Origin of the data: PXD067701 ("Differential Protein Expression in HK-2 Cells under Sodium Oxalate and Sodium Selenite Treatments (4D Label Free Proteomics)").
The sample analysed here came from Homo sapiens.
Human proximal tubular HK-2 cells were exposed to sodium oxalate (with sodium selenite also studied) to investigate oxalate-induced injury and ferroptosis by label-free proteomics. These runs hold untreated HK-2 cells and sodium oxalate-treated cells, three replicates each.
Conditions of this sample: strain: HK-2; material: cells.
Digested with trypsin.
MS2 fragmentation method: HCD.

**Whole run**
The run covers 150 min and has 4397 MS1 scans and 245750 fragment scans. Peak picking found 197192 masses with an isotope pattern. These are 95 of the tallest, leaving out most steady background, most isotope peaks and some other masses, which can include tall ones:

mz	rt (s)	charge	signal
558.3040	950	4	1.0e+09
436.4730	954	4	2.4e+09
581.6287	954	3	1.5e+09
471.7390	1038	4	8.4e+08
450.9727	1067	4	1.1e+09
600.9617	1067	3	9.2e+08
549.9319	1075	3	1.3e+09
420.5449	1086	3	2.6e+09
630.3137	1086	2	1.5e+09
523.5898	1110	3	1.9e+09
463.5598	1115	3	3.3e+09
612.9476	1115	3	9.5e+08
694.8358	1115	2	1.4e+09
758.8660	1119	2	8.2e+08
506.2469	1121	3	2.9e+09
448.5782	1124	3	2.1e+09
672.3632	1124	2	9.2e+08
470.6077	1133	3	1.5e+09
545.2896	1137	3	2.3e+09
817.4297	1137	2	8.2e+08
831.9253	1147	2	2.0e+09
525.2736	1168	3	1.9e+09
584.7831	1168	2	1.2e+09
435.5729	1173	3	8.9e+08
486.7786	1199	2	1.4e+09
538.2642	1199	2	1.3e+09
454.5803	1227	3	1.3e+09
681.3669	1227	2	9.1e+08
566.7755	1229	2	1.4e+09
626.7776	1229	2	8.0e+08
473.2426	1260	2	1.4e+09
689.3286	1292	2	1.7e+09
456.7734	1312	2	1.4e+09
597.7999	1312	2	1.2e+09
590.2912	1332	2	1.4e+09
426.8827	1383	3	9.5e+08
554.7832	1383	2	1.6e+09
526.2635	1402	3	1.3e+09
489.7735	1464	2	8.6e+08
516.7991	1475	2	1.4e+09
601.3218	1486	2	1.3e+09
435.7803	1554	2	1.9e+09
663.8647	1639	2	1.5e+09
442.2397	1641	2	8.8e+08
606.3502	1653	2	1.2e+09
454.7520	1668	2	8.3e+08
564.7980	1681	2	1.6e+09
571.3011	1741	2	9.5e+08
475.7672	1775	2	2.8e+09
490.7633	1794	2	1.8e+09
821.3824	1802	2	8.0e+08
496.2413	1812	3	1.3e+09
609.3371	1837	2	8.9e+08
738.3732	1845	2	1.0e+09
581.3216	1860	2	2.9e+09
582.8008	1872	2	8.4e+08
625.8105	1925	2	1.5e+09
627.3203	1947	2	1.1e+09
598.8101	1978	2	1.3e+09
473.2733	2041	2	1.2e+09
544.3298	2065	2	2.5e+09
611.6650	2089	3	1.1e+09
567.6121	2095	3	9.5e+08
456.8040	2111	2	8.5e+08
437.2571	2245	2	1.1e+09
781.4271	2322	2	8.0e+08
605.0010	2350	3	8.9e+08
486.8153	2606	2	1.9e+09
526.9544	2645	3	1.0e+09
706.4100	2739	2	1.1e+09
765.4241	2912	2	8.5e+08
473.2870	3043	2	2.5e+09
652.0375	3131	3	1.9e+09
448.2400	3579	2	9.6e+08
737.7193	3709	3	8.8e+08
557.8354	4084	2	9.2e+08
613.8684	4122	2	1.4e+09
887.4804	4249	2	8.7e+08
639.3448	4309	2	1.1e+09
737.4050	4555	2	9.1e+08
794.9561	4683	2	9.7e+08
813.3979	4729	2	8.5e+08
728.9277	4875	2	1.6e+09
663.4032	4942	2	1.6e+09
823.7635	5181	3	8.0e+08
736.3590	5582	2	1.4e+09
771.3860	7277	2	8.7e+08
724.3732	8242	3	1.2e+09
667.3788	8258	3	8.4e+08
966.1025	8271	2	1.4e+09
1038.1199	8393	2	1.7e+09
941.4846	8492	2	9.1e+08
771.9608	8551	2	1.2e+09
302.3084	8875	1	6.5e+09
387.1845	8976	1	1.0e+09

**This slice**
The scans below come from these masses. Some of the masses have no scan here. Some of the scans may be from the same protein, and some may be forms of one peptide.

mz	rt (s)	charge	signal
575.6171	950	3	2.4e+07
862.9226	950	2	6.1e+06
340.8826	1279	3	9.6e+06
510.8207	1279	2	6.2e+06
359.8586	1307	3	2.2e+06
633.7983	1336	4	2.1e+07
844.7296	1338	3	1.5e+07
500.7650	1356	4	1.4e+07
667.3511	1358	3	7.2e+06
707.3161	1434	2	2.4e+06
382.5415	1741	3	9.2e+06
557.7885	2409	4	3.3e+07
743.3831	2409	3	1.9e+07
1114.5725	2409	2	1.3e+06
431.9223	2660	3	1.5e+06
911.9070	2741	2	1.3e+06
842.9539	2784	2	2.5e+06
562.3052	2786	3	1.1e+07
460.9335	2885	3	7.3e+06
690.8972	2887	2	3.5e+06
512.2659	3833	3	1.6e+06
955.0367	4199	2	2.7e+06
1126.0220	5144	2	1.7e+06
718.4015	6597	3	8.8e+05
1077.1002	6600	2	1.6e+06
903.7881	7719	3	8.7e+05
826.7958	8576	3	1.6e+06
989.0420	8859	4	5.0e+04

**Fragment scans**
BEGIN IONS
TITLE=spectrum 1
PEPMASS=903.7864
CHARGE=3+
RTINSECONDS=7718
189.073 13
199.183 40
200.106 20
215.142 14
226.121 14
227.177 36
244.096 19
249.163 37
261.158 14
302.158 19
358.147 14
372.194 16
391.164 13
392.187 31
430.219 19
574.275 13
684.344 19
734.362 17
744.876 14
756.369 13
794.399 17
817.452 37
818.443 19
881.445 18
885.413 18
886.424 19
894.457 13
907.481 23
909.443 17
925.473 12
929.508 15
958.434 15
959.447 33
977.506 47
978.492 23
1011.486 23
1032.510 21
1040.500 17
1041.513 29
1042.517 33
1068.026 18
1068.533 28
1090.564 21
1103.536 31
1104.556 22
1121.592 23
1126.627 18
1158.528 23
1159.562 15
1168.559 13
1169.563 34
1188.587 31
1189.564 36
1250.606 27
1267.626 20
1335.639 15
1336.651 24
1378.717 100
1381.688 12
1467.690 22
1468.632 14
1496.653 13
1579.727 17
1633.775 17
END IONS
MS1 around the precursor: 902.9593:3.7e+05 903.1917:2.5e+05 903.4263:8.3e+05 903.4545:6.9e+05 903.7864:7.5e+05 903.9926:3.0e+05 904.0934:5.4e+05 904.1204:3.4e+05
Best candidate: TAAQMAAFVGQHDC[+57.0215]VTIINNFFPR isolated at M+1 [70%]
Annotation: 794.399: y6 | 907.481: y7 | 1121.592: y9 | 909.443: y15++ | 1032.510: y17++ | 1068.026: y18++ | 1103.536: y19++ | 372.194: b4 | 574.275: b6 | 1267.626: b23++ | 226.121: b3-H2O | 1068.533: y18++ isotope

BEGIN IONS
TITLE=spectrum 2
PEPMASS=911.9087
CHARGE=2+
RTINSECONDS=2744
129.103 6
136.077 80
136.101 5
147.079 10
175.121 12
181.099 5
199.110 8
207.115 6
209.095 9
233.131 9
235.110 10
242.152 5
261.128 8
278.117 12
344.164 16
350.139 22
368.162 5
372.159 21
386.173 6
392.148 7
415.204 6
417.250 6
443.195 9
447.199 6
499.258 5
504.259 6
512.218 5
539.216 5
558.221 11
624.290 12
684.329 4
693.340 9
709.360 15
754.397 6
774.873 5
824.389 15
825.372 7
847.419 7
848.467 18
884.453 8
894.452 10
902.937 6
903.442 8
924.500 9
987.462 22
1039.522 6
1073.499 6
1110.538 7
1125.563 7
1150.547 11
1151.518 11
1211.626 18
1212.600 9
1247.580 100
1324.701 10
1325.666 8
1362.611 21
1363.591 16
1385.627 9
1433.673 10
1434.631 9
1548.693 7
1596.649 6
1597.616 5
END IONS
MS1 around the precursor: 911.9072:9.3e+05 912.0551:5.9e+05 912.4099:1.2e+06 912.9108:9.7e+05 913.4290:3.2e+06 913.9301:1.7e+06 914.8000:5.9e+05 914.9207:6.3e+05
Best candidate: EPYADPYYDYEIER [90%]
Annotation: 175.121: y1 | 417.250: y3 | 709.360: y5 | 824.389: y6 | 987.462: y7 | 1247.580: y9 | 624.290: y9++ | 1362.611: y10 | 209.095: b2-H2O | 372.159: b3-H2O | 443.195: b4-H2O | 558.221: b5-H2O | 199.110: a2 | 207.115: int. YA-CO | 233.131: int. PY-CO | 235.110: int. YA | 261.128: int. PY | 350.139: int. YAD | 136.077: imm. Y

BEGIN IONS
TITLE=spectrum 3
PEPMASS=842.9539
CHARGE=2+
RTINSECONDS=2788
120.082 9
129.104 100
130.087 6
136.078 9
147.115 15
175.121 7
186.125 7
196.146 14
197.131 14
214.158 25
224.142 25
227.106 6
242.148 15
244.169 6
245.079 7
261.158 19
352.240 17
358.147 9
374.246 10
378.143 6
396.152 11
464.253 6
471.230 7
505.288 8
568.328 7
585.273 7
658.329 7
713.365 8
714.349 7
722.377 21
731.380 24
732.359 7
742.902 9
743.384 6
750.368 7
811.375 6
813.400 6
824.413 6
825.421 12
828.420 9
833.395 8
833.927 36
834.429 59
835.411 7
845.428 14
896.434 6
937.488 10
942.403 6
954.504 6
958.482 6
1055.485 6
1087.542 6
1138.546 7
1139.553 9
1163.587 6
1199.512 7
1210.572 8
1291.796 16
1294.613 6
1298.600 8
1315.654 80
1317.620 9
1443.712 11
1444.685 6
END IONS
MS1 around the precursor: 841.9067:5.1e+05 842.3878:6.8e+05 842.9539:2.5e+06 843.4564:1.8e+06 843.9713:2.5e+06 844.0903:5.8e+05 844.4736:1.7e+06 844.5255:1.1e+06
Best candidate: QLKPMEINPEMLNK [99%]
Annotation: 147.115: y1 | 261.158: y2 | 374.246: y3 | 505.288: y4 | 731.380: y6 | 845.428: y7 | 1087.542: y9 | 1315.654: y11 | 658.329: y11++ | 1443.712: y12 | 722.377: y12++ | 242.148: b2 | 954.504: b8 | 129.104: y1-H2O | 130.087: y1-NH3 | 713.365: y6-H2O | 714.349: y6-NH3 | 1298.600: y11-NH3 | 224.142: b2-H2O | 352.240: b3-H2O | 937.488: b8-NH3 | 1163.587: b10-NH3 | 1294.613: b11-NH3 | 214.158: a2 | 833.927: prec-H2O++ | 834.429: prec-NH3++ | 227.106: int. PE | 358.147: int. PME | 471.230: int. PMEI | 585.273: int. PMEIN

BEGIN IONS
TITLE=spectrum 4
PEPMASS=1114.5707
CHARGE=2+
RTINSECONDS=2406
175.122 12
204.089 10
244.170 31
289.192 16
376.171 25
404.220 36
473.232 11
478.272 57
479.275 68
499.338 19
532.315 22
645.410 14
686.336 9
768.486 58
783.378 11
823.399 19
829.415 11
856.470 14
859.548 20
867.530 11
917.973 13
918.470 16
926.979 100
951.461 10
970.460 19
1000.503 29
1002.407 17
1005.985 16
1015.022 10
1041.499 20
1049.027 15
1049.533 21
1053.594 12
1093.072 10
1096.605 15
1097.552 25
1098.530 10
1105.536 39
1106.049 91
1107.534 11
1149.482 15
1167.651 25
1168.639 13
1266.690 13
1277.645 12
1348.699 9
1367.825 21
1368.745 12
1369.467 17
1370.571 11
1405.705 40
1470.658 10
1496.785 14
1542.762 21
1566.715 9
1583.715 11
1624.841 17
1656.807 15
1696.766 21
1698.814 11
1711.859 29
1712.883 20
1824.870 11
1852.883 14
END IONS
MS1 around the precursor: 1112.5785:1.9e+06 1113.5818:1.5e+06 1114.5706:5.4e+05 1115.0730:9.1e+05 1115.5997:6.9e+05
Best candidate: MPFPVNHGASSEDTLLKDAAK [99%]
Annotation: 289.192: y3 | 404.220: y4 | 532.315: y5 | 1277.645: y12 | 1348.699: y13 | 1405.705: y14 | 1542.762: y15 | 1656.807: y16 | 926.979: y18++ | 1000.503: y19++ | 1049.027: y20++ | 376.171: b3 | 686.336: b6 | 823.399: b7 | 951.461: b9 | 1470.658: b14 | 1583.715: b15 | 1824.870: b17 | 970.460: b18++ | 1005.985: b19++ | 1041.499: b20++ | 917.973: y18-H2O++ | 918.470: y18-NH3++ | 1566.715: b15-NH3 | 1105.536: prec-H2O++ | 1106.049: prec-NH3++ | 1049.533: y20++ isotope

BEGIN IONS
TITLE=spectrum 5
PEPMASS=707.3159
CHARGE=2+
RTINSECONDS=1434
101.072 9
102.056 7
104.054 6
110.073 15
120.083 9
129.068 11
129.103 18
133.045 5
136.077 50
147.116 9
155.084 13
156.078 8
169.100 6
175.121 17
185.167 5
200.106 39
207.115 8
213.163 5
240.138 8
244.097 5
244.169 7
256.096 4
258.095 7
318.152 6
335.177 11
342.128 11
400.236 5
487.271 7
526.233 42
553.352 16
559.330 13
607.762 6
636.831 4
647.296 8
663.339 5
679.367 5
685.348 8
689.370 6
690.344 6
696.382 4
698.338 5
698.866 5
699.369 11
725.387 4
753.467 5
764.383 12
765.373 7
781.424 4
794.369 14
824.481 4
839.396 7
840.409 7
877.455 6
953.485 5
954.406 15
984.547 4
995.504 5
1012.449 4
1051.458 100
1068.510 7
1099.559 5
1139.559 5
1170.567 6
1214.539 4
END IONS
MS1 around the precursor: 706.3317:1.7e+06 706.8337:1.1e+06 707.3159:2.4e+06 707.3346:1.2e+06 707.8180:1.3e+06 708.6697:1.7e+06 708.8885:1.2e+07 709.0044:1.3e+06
Best candidate: GAAYPC[+57.0215]FC[+57.0215]SPQR [99%]
Annotation: 175.121: y1 | 400.236: y3 | 487.271: y4 | 647.296: y5 | 794.369: y6 | 954.406: y7 | 1051.458: y8 | 526.233: y8++ | 1214.539: y9 | 607.762: y9++ | 129.068: b2 | 200.106: b3 | 101.072: a2 | 258.095: int. PC[+57.0215] | 120.083: imm. F | 133.045: imm. C(cam) | 136.077: imm. Y

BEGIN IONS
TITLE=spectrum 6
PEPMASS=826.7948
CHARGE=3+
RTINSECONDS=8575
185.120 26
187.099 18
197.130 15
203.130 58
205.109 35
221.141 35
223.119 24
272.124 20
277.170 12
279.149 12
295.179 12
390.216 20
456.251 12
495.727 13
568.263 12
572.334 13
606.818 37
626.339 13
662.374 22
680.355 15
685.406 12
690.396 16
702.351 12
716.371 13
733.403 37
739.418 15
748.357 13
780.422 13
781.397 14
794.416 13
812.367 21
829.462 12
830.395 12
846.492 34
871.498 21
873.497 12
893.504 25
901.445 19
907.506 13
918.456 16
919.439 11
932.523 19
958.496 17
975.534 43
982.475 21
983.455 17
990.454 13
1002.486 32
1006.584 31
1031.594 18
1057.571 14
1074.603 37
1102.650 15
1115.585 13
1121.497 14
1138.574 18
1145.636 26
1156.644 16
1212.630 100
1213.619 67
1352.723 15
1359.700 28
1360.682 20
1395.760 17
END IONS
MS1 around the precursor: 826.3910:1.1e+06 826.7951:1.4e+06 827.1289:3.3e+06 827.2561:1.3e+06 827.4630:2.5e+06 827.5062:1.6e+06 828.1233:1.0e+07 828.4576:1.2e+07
Best candidate: VPAPAC[+57.0215]ALLLLFPLTAQHENFR [90%]
Annotation: 702.351: y5 | 830.395: y6 | 901.445: y7 | 1002.486: y8 | 1115.585: y9 | 1212.630: y10 | 606.818: y10++ | 1359.700: y11 | 680.355: y11++ | 1057.571: y18++ | 197.130: b2 | 780.422: b8 | 893.504: b9 | 1006.584: b10 | 568.263: int. PAPAC[+57.0215]A | 626.339: int. PAC[+57.0215]ALL

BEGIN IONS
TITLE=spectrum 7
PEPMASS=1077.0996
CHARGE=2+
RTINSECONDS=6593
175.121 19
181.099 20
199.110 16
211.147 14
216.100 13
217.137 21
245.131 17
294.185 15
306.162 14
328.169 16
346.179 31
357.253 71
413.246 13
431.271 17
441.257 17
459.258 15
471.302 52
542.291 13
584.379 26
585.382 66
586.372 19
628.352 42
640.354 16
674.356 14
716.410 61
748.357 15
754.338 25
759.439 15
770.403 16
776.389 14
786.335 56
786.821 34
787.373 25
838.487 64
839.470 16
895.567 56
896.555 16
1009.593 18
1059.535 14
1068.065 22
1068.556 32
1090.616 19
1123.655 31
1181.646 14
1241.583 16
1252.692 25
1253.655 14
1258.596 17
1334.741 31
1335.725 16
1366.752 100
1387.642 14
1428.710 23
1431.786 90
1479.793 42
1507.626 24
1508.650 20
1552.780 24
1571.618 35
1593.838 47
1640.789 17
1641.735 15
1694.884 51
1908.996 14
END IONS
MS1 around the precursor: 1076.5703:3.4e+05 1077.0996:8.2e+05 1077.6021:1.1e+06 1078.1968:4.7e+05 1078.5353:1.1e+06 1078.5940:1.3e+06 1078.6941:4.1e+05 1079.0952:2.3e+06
Best candidate: FPTLTNINENNPTLLNPIK [99%]
Annotation: 357.253: y3 | 584.379: y5 | 895.567: y8 | 1009.593: y9 | 1123.655: y10 | 1252.692: y11 | 1366.752: y12 | 1479.793: y13 | 1593.838: y14 | 1694.884: y15 | 245.131: b2 | 346.179: b3 | 459.258: b4 | 674.356: b6 | 1258.596: b11 | 328.169: b3-H2O | 441.257: b4-H2O | 542.291: b5-H2O | 770.403: b7-NH3 | 1241.583: b11-NH3 | 1552.780: b14-NH3 | 217.137: a2 | 1068.065: prec-H2O++ | 1068.556: prec-NH3++ | 181.099: int. PT-H2O | 199.110: int. PT | 211.147: int. PI | 216.100: int. TN

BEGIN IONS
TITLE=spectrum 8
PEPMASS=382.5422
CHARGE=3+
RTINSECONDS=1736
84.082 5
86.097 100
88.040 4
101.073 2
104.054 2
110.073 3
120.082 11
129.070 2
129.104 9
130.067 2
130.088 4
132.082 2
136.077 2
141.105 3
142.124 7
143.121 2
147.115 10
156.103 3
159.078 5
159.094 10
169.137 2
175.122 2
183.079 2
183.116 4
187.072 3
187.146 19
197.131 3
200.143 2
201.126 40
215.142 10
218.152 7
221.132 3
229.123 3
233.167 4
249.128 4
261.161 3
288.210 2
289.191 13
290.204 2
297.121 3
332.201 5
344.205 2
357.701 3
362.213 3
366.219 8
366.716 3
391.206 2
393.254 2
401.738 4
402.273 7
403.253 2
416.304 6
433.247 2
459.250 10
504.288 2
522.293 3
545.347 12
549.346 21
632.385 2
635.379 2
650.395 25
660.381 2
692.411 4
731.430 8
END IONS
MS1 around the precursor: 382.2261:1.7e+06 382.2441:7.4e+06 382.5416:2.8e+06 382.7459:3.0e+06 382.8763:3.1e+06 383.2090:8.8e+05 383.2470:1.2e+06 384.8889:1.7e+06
Best candidate: DIDAWELRK [99%]
Annotation: 147.115: y1 | 416.304: y3 | 545.347: y4 | 731.430: y5 | 366.219: y5++ | 401.738: y6++ | 459.250: y7++ | 229.123: b2 | 129.104: y1-H2O | 130.088: y1-NH3 | 200.143: y3-NH3++ | 357.701: y5-NH3++ | 88.040: a1 | 201.126: a2 | 159.078: int. DA-CO | 187.072: int. DA | 84.082: imm. K-NH3 | 86.097: imm. L/I | 159.094: imm. W

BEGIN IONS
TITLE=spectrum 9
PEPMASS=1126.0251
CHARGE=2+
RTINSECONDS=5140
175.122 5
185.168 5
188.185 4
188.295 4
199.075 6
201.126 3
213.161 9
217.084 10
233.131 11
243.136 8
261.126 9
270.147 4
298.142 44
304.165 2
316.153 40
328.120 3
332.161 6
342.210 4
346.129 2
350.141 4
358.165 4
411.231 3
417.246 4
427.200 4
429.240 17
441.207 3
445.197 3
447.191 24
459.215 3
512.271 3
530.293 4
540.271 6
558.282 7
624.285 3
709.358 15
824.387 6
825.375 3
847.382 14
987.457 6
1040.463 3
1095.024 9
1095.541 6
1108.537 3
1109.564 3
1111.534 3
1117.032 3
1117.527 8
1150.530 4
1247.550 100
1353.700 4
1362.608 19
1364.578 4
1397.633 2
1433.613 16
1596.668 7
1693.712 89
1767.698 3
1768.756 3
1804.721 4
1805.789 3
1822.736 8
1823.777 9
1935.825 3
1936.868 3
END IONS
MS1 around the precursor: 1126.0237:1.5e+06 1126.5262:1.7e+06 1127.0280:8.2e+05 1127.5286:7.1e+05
Relative to scan 2, this peptide measures about 428.23 Da heavier. The peaks in common include scan 2's y1, y3, y5, y6, y7, y9++ and y10.
Best candidate: DTVLEPYADPYYDYEIER [99%]
Annotation: 175.122: y1 | 304.165: y2 | 417.246: y3 | 709.358: y5 | 824.387: y6 | 987.457: y7 | 1150.530: y8 | 1247.550: y9 | 624.285: y9++ | 1362.608: y10 | 1433.613: y11 | 1596.668: y12 | 1693.712: y13 | 847.382: y13++ | 217.084: b2 | 316.153: b3 | 429.240: b4 | 558.282: b5 | 1805.789: y14-NH3 | 199.075: b2-H2O | 298.142: b3-H2O | 411.231: b4-H2O | 540.271: b5-H2O | 1117.032: prec-H2O++ | 1117.527: prec-NH3++ | 185.168: int. VL-CO | 201.126: int. TV | 213.161: int. VL | 233.131: int. PY-CO | 243.136: int. LE | 261.126: int. PY | 332.161: int. PYA | 350.141: int. YAD | 447.191: int. PYAD

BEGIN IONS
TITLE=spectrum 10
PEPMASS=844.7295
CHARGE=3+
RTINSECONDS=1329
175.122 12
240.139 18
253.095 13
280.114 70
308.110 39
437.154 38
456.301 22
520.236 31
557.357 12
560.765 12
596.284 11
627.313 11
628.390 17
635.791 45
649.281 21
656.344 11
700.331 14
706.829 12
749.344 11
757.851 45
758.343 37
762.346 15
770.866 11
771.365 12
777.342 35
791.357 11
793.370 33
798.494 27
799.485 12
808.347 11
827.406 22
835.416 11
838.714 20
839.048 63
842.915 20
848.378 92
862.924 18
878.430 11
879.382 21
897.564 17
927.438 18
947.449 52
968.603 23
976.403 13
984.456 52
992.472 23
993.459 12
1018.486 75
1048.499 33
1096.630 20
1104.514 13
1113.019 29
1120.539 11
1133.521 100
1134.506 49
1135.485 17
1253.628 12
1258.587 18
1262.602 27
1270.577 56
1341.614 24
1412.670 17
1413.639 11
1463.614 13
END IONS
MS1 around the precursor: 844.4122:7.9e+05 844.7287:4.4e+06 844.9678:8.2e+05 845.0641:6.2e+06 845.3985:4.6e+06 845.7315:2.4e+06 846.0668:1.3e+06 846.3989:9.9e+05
Best candidate: C[+57.0215]FEKNEAIQAAHDAVAQEGQC[+57.0215]R [99%]
Annotation: 175.122: y1 | 520.236: y4 | 649.281: y5 | 777.342: y6 | 848.378: y7 | 947.449: y8 | 1018.486: y9 | 1133.521: y10 | 1270.577: y11 | 635.791: y11++ | 1341.614: y12 | 706.829: y13++ | 770.866: y14++ | 827.406: y15++ | 862.924: y16++ | 927.438: y17++ | 984.456: y18++ | 308.110: b2 | 437.154: b3 | 808.347: b6 | 879.382: b7 | 992.472: b8 | 560.765: b9++ | 596.284: b10++ | 1262.602: b11 | 700.331: b12++ | 757.851: b13++ | 793.370: b14++ | 762.346: y14-NH3++ | 1104.514: y20-NH3++ | 280.114: a2 | 839.048: prec-NH3+++ | 253.095: int. HD | 771.365: y14++ isotope

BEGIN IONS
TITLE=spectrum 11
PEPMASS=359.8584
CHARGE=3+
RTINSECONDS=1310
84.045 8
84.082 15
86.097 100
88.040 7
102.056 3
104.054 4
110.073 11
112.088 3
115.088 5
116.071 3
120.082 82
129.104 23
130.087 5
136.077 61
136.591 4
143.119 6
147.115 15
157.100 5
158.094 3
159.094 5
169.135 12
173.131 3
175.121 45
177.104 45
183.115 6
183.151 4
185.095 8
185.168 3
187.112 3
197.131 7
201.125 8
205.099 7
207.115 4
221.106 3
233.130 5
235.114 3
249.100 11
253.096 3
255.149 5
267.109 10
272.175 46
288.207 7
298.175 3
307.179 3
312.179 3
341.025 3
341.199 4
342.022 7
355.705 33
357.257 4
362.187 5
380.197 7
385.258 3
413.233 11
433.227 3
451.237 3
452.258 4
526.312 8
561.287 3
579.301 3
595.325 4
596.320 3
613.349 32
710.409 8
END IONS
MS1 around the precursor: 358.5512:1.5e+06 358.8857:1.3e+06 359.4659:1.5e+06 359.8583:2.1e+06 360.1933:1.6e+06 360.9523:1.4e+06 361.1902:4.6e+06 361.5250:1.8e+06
Best candidate: GFYPSITHR [99%]
Annotation: 175.121: y1 | 312.179: y2 | 413.233: y3 | 207.115: y3++ | 526.312: y4 | 613.349: y5 | 307.179: y5++ | 710.409: y6 | 355.705: y6++ | 205.099: b2 | 158.094: y1-NH3 | 255.149: y4-NH3++ | 595.325: y5-H2O | 596.320: y5-NH3 | 298.175: y5-H2O++ | 177.104: a2 | 157.100: int. PS-CO | 173.131: int. SI-CO | 183.115: int. SI-H2O | 185.095: int. PS | 201.125: int. SI | 86.097: imm. L/I | 110.073: imm. H | 112.088: imm. R-NH3 | 120.082: imm. F | 136.077: imm. Y

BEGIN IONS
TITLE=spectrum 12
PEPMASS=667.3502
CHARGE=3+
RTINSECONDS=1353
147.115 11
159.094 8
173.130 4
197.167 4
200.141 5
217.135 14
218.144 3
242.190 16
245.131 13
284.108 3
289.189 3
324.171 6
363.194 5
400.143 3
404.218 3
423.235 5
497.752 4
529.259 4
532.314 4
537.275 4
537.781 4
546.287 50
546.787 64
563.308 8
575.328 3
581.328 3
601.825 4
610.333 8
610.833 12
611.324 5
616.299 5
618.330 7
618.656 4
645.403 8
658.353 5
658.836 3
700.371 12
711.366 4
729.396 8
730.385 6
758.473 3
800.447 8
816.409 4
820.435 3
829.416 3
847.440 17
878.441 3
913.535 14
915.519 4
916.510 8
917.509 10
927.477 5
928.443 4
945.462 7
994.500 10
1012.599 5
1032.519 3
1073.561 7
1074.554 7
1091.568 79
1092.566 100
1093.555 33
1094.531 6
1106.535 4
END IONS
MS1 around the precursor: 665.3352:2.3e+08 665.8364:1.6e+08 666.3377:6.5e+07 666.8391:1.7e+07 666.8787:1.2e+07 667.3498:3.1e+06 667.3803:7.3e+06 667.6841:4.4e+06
Relative to scan 4, the neutral mass is about 228.10 Da lighter. Recurring here: scan 4's y3, y4 and y5.
Best candidate: FPVNHGASSEDTLLKDAAK [90%]
Annotation: 147.115: y1 | 289.189: y3 | 404.218: y4 | 532.314: y5 | 645.403: y6 | 758.473: y7 | 878.441: y17++ | 245.131: b2 | 927.477: b18++ | 200.141: y2-H2O | 217.135: a2

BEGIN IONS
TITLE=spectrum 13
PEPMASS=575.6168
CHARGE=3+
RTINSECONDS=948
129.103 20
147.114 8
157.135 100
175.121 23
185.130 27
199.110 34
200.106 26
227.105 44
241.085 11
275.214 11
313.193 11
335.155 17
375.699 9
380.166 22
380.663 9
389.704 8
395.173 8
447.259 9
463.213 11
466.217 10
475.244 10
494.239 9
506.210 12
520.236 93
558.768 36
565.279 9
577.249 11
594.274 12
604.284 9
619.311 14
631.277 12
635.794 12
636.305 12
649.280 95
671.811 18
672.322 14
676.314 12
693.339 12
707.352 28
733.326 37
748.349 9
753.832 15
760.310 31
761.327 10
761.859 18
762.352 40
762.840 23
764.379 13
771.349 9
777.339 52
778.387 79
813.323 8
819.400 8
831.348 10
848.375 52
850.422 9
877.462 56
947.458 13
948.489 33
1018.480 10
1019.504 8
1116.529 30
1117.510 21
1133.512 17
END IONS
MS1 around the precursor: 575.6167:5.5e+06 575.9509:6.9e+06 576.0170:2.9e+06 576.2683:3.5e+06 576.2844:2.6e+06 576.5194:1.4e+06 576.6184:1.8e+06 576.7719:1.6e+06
Relative to scan 10, the neutral mass is about 807.34 Da lighter. The peaks in common include that scan's y4, y5, y6, y7, y8, y9, y10 and y11++. Shifted by that mass, divided by the ion's charge: that scan's b8 to 185.130 (b2 here), b14++ to 389.704 (b8++ here).
Best candidate: AIQAAHDAVAQEGQC[+57.0215]R [99%]
Annotation: 175.121: y1 | 335.155: y2 | 463.213: y3 | 520.236: y4 | 649.280: y5 | 777.339: y6 | 848.375: y7 | 947.458: y8 | 1018.480: y9 | 1133.512: y10 | 635.794: y11++ | 185.130: b2 | 313.193: b3 | 707.352: b7 | 778.387: b8 | 389.704: b8++ | 877.462: b9 | 948.489: b10 | 631.277: y5-H2O | 760.310: y6-NH3 | 380.166: y6-H2O++ | 380.663: y6-NH3++ | 831.348: y7-NH3 | 761.859: y14-H2O++ | 762.352: y14-NH3++ | 157.135: a2 | 200.106: int. QA | 395.173: int. AAHD

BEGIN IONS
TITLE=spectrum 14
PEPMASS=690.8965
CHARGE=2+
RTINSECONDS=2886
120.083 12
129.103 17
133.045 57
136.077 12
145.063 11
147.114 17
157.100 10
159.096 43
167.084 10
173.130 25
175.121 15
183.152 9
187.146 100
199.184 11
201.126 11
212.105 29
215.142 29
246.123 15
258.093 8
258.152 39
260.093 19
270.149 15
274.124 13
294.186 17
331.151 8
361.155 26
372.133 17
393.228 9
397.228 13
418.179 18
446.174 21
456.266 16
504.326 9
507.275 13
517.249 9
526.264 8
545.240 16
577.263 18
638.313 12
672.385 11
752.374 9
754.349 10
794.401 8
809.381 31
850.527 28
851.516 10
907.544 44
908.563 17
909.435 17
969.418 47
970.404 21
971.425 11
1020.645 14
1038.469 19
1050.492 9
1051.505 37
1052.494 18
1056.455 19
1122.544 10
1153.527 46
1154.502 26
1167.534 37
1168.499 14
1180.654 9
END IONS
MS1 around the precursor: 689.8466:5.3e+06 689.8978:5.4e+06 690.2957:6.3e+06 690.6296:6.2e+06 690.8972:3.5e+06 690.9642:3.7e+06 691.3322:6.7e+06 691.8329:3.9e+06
Best candidate: SLC[+57.0215]LGPALIHTAK [90%]
Annotation: 147.114: y1 | 456.266: y4 | 850.527: y8 | 907.544: y9 | 1020.645: y10 | 1180.654: y11 | 201.126: b2 | 361.155: b3 | 129.103: y1-H2O | 173.130: a2 | 133.045: imm. C(cam)
Probably mixed in: SGDWVC[+57.0215]PNPSC[+57.0215]GNMNFAR [z=3] - 145.063: b2 | 175.121: y1 | 260.093: b3 | 393.228: y3 | 446.174: b4 | 507.275: y4 | 545.240: b5 | 638.313: y5 | 809.381: y7 | 969.418: y8

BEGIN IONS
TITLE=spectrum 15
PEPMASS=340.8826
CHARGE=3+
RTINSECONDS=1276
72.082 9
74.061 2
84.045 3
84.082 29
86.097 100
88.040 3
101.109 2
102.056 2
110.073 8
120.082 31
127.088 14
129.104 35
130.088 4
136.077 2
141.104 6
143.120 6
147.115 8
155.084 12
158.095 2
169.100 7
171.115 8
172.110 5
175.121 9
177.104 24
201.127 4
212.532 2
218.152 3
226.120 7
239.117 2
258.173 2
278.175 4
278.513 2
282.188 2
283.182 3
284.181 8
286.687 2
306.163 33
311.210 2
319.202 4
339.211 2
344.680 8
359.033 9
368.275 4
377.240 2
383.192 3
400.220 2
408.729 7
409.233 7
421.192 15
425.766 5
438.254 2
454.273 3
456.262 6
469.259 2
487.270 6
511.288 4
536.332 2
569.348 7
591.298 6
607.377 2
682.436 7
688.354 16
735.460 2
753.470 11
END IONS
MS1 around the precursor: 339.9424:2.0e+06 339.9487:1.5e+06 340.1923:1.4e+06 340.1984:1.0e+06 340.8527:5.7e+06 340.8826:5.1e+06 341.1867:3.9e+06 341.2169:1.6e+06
Best candidate: LGPALIHTAK [99%]
Annotation: 147.115: y1 | 74.061: y1++ | 218.152: y2 | 319.202: y3 | 456.262: y4 | 569.348: y5 | 682.436: y6 | 753.470: y7 | 377.240: y7++ | 425.766: y8++ | 284.181: y8+++ | 454.273: y9++ | 171.115: b2 | 129.104: y1-H2O | 130.088: y1-NH3 | 201.127: y2-NH3 | 438.254: y4-H2O | 735.460: y7-H2O | 143.120: a2 | 226.120: int. GPA | 84.082: imm. K-NH3 | 86.097: imm. L/I | 101.109: imm. K | 110.073: imm. H

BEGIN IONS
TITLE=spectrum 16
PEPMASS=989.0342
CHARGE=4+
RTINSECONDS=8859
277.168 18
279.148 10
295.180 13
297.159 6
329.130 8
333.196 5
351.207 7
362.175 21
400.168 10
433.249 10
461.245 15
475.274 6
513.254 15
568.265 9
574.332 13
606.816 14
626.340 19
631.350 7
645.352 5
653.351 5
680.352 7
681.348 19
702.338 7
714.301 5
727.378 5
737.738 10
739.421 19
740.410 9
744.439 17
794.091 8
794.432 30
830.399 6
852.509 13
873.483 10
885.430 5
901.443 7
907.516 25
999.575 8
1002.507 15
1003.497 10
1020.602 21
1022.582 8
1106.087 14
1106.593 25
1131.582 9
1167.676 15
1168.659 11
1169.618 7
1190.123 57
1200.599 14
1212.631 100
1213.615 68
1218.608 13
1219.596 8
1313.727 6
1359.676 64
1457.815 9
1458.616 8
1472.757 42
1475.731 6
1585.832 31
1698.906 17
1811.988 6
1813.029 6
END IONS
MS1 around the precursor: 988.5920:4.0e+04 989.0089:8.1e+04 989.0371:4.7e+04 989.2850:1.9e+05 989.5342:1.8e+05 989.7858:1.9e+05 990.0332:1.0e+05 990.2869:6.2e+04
Relative to scan 6, this peptide measures about 1474.75 Da heavier. The peaks in common include scan 6's y5, y6, y7, y10, y10++, y11 and y11++.
Best candidate: FVDVLGLEEESLGSVPAPAC[+57.0215]ALLLLFPLTAQHENFR [99%]
Annotation: 702.338: y5 | 830.399: y6 | 901.443: y7 | 1212.631: y10 | 606.816: y10++ | 1359.676: y11 | 680.352: y11++ | 1472.757: y12 | 1585.832: y13 | 1698.906: y14 | 1811.988: y15 | 1106.087: y19++ | 737.738: y19+++ | 1190.123: y21++ | 362.175: b3 | 461.245: b4 | 574.332: b5 | 631.350: b6 | 744.439: b7 | 873.483: b8 | 1002.507: b9 | 1131.582: b10 | 1218.608: b11 | 1475.731: b14 | 1200.599: b11-H2O | 433.249: a4 | 329.130: int. PAC[+57.0215] | 400.168: int. APAC[+57.0215] | 513.254: int. PAC[+57.0215]AL | 568.265: int. PAPAC[+57.0215]A | 626.340: int. PAC[+57.0215]ALL | 1106.593: y19++ isotope

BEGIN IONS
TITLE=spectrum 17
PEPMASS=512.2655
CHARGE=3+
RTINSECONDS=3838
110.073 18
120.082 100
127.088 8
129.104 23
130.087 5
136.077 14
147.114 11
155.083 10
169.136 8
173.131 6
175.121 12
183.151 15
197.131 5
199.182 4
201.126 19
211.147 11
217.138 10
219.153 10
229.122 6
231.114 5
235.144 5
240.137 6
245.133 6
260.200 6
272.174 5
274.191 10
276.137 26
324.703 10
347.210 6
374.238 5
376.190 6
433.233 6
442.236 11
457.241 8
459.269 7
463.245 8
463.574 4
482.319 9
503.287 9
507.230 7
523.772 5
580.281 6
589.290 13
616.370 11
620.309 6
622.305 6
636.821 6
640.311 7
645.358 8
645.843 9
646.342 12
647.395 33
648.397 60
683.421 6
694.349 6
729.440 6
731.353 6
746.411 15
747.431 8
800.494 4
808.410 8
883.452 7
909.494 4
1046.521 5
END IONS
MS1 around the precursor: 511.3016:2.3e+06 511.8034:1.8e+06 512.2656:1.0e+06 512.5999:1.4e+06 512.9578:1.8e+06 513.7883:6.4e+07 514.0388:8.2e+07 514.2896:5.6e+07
Best candidate: FPLMYHTWNGIR [99%]
Annotation: 175.121: y1 | 459.269: y4 | 645.358: y5 | 746.411: y6 | 883.452: y7 | 442.236: y7++ | 1046.521: y8 | 523.772: y8++ | 589.290: y9++ | 645.843: y10++ | 694.349: y11++ | 463.245: y11+++ | 245.133: b2 | 433.233: y7-H2O++ | 580.281: y9-H2O++ | 636.821: y10-H2O++ | 217.138: a2 | 110.073: imm. H | 120.082: imm. F | 136.077: imm. Y | 646.342: y10++ isotope

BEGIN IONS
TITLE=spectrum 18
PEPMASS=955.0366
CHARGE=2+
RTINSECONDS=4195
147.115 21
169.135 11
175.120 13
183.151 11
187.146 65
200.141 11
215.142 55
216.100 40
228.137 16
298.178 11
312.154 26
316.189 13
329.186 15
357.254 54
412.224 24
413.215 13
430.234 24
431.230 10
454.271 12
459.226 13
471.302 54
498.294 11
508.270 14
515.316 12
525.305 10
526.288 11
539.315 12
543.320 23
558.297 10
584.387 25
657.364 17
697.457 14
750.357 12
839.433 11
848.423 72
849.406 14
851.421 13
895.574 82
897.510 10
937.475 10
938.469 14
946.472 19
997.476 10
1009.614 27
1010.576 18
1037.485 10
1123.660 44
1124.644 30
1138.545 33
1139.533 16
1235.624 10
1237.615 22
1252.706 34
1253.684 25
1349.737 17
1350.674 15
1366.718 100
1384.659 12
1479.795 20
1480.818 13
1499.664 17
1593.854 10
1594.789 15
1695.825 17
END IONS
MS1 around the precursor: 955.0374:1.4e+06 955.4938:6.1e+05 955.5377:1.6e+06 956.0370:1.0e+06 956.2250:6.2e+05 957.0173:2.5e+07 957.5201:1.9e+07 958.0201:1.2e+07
Compared with scan 7, this peptide measures about 244.13 Da lighter. Shared peaks include that scan's y3, y5, y8, y9, y10, y11 and y14. Shifted by that mass: that scan's b6 to 430.234 (b4 here).
Best candidate: TLTNINENNPTLLNPIK [99%]
Annotation: 147.115: y1 | 357.254: y3 | 471.302: y4 | 584.387: y5 | 697.457: y6 | 895.574: y8 | 1009.614: y9 | 1123.660: y10 | 1252.706: y11 | 1593.854: y14 | 215.142: b2 | 316.189: b3 | 430.234: b4 | 543.320: b5 | 657.364: b6 | 454.271: y4-NH3 | 1349.737: y12-NH3 | 298.178: b3-H2O | 412.224: b4-H2O | 413.215: b4-NH3 | 525.305: b5-H2O | 526.288: b5-NH3 | 997.476: b9-NH3 | 187.146: a2 | 200.141: int. NI-CO | 216.100: int. TN | 228.137: int. NI | 329.186: int. LTN

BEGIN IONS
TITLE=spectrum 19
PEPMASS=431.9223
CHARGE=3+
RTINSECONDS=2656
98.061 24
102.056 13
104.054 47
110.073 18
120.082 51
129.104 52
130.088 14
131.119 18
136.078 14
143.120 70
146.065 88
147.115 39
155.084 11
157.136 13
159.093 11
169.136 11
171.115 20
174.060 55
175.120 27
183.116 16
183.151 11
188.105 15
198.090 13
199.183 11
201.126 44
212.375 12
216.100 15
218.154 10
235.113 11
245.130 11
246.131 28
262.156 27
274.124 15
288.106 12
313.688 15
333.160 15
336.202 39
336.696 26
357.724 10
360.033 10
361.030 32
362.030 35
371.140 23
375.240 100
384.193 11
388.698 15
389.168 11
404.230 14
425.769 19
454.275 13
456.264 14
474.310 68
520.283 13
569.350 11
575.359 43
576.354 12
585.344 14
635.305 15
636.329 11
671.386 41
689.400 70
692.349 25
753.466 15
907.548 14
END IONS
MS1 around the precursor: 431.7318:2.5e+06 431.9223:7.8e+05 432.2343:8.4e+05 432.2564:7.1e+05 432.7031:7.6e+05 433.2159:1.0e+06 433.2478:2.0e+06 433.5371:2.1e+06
Against scan 14, the neutral mass is about 87.03 Da lighter. The peaks in common include scan 14's y1, y4 and y9. Moved by the same mass: that scan's b3 to 274.124 (b2 here).
Best candidate: LC[+57.0215]LGPALIHTAK [99%]
Annotation: 147.115: y1 | 218.154: y2 | 456.264: y4 | 569.350: y5 | 753.466: y7 | 425.769: y8++ | 907.548: y9 | 454.275: y9++ | 274.124: b2 | 129.104: y1-H2O | 130.088: y1-NH3 | 201.126: y2-NH3 | 246.131: a2 | 110.073: imm. H

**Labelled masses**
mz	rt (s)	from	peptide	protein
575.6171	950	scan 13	AIQAAHDAVAQEGQC[+57.0215]R	UCHL1
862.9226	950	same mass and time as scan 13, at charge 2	AIQAAHDAVAQEGQC[+57.0215]R	UCHL1
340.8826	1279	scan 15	LGPALIHTAK	SDHC
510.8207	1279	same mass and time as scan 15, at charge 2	LGPALIHTAK	SDHC
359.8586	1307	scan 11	GFYPSITHR	MT-ND5
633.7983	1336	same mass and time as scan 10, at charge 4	C[+57.0215]FEKNEAIQAAHDAVAQEGQC[+57.0215]R	UCHL1
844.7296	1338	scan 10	C[+57.0215]FEKNEAIQAAHDAVAQEGQC[+57.0215]R	UCHL1
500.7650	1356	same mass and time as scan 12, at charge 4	FPVNHGASSEDTLLKDAAK	UCHL1
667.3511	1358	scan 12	FPVNHGASSEDTLLKDAAK	UCHL1
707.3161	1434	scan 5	GAAYPC[+57.0215]FC[+57.0215]SPQR	EARS2
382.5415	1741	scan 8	DIDAWELRK	COX5A
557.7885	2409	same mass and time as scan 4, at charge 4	MPFPVNHGASSEDTLLKDAAK	UCHL1
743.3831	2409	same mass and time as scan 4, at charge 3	MPFPVNHGASSEDTLLKDAAK	UCHL1
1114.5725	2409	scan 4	MPFPVNHGASSEDTLLKDAAK	UCHL1
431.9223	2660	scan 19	LC[+57.0215]LGPALIHTAK	SDHC
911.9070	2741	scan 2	EPYADPYYDYEIER	ZC3H18
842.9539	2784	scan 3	QLKPMEINPEMLNK	UCHL1
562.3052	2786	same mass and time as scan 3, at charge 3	QLKPMEINPEMLNK	UCHL1
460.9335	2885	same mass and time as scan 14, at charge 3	SLC[+57.0215]LGPALIHTAK	SDHC
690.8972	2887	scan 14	SLC[+57.0215]LGPALIHTAK	SDHC
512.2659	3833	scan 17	FPLMYHTWNGIR	SDHC
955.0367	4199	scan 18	TLTNINENNPTLLNPIK	MT-ND5
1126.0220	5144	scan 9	DTVLEPYADPYYDYEIER	ZC3H18
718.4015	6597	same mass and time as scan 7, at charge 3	FPTLTNINENNPTLLNPIK	MT-ND5
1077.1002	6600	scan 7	FPTLTNINENNPTLLNPIK	MT-ND5
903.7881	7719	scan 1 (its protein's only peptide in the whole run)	TAAQMAAFVGQHDC[+57.0215]VTIINNFFPR isolated at M+1 (uncertain)	ANKMY2, if the peptide is right (rests on one peptide)
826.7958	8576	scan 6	VPAPAC[+57.0215]ALLLLFPLTAQHENFR	UCHL1
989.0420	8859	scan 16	FVDVLGLEEESLGSVPAPAC[+57.0215]ALLLLFPLTAQHENFR	UCHL1

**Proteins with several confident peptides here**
- Scans 2 and 9: 2 peptides of Zinc finger CCCH domain-containing protein 18 (ZC3H18, Q86VM9). These scans cover residues 361-378 of its 953 residues.
- Scans 3, 4, 6, 10, 12, 13 and 16: 7 peptides of Ubiquitin carboxyl-terminal hydrolase isozyme L1 (UCHL1, P09936). These scans cover residues 2-15, 28-63, 132-153 and 179-199 of its 223 residues.
- Scans 7, 11 and 18: 3 peptides of NADH-ubiquinone oxidoreductase chain 5 (MT-ND5, P03915). These scans cover residues 437-455 and 527-535 of its 603 residues.
- Scans 14, 15, 17 and 19: 4 peptides of Succinate dehydrogenase cytochrome b560 subunit, mitochondrial (SDHC, Q99643). These scans cover residues 105-117 and 122-133 of its 169 residues.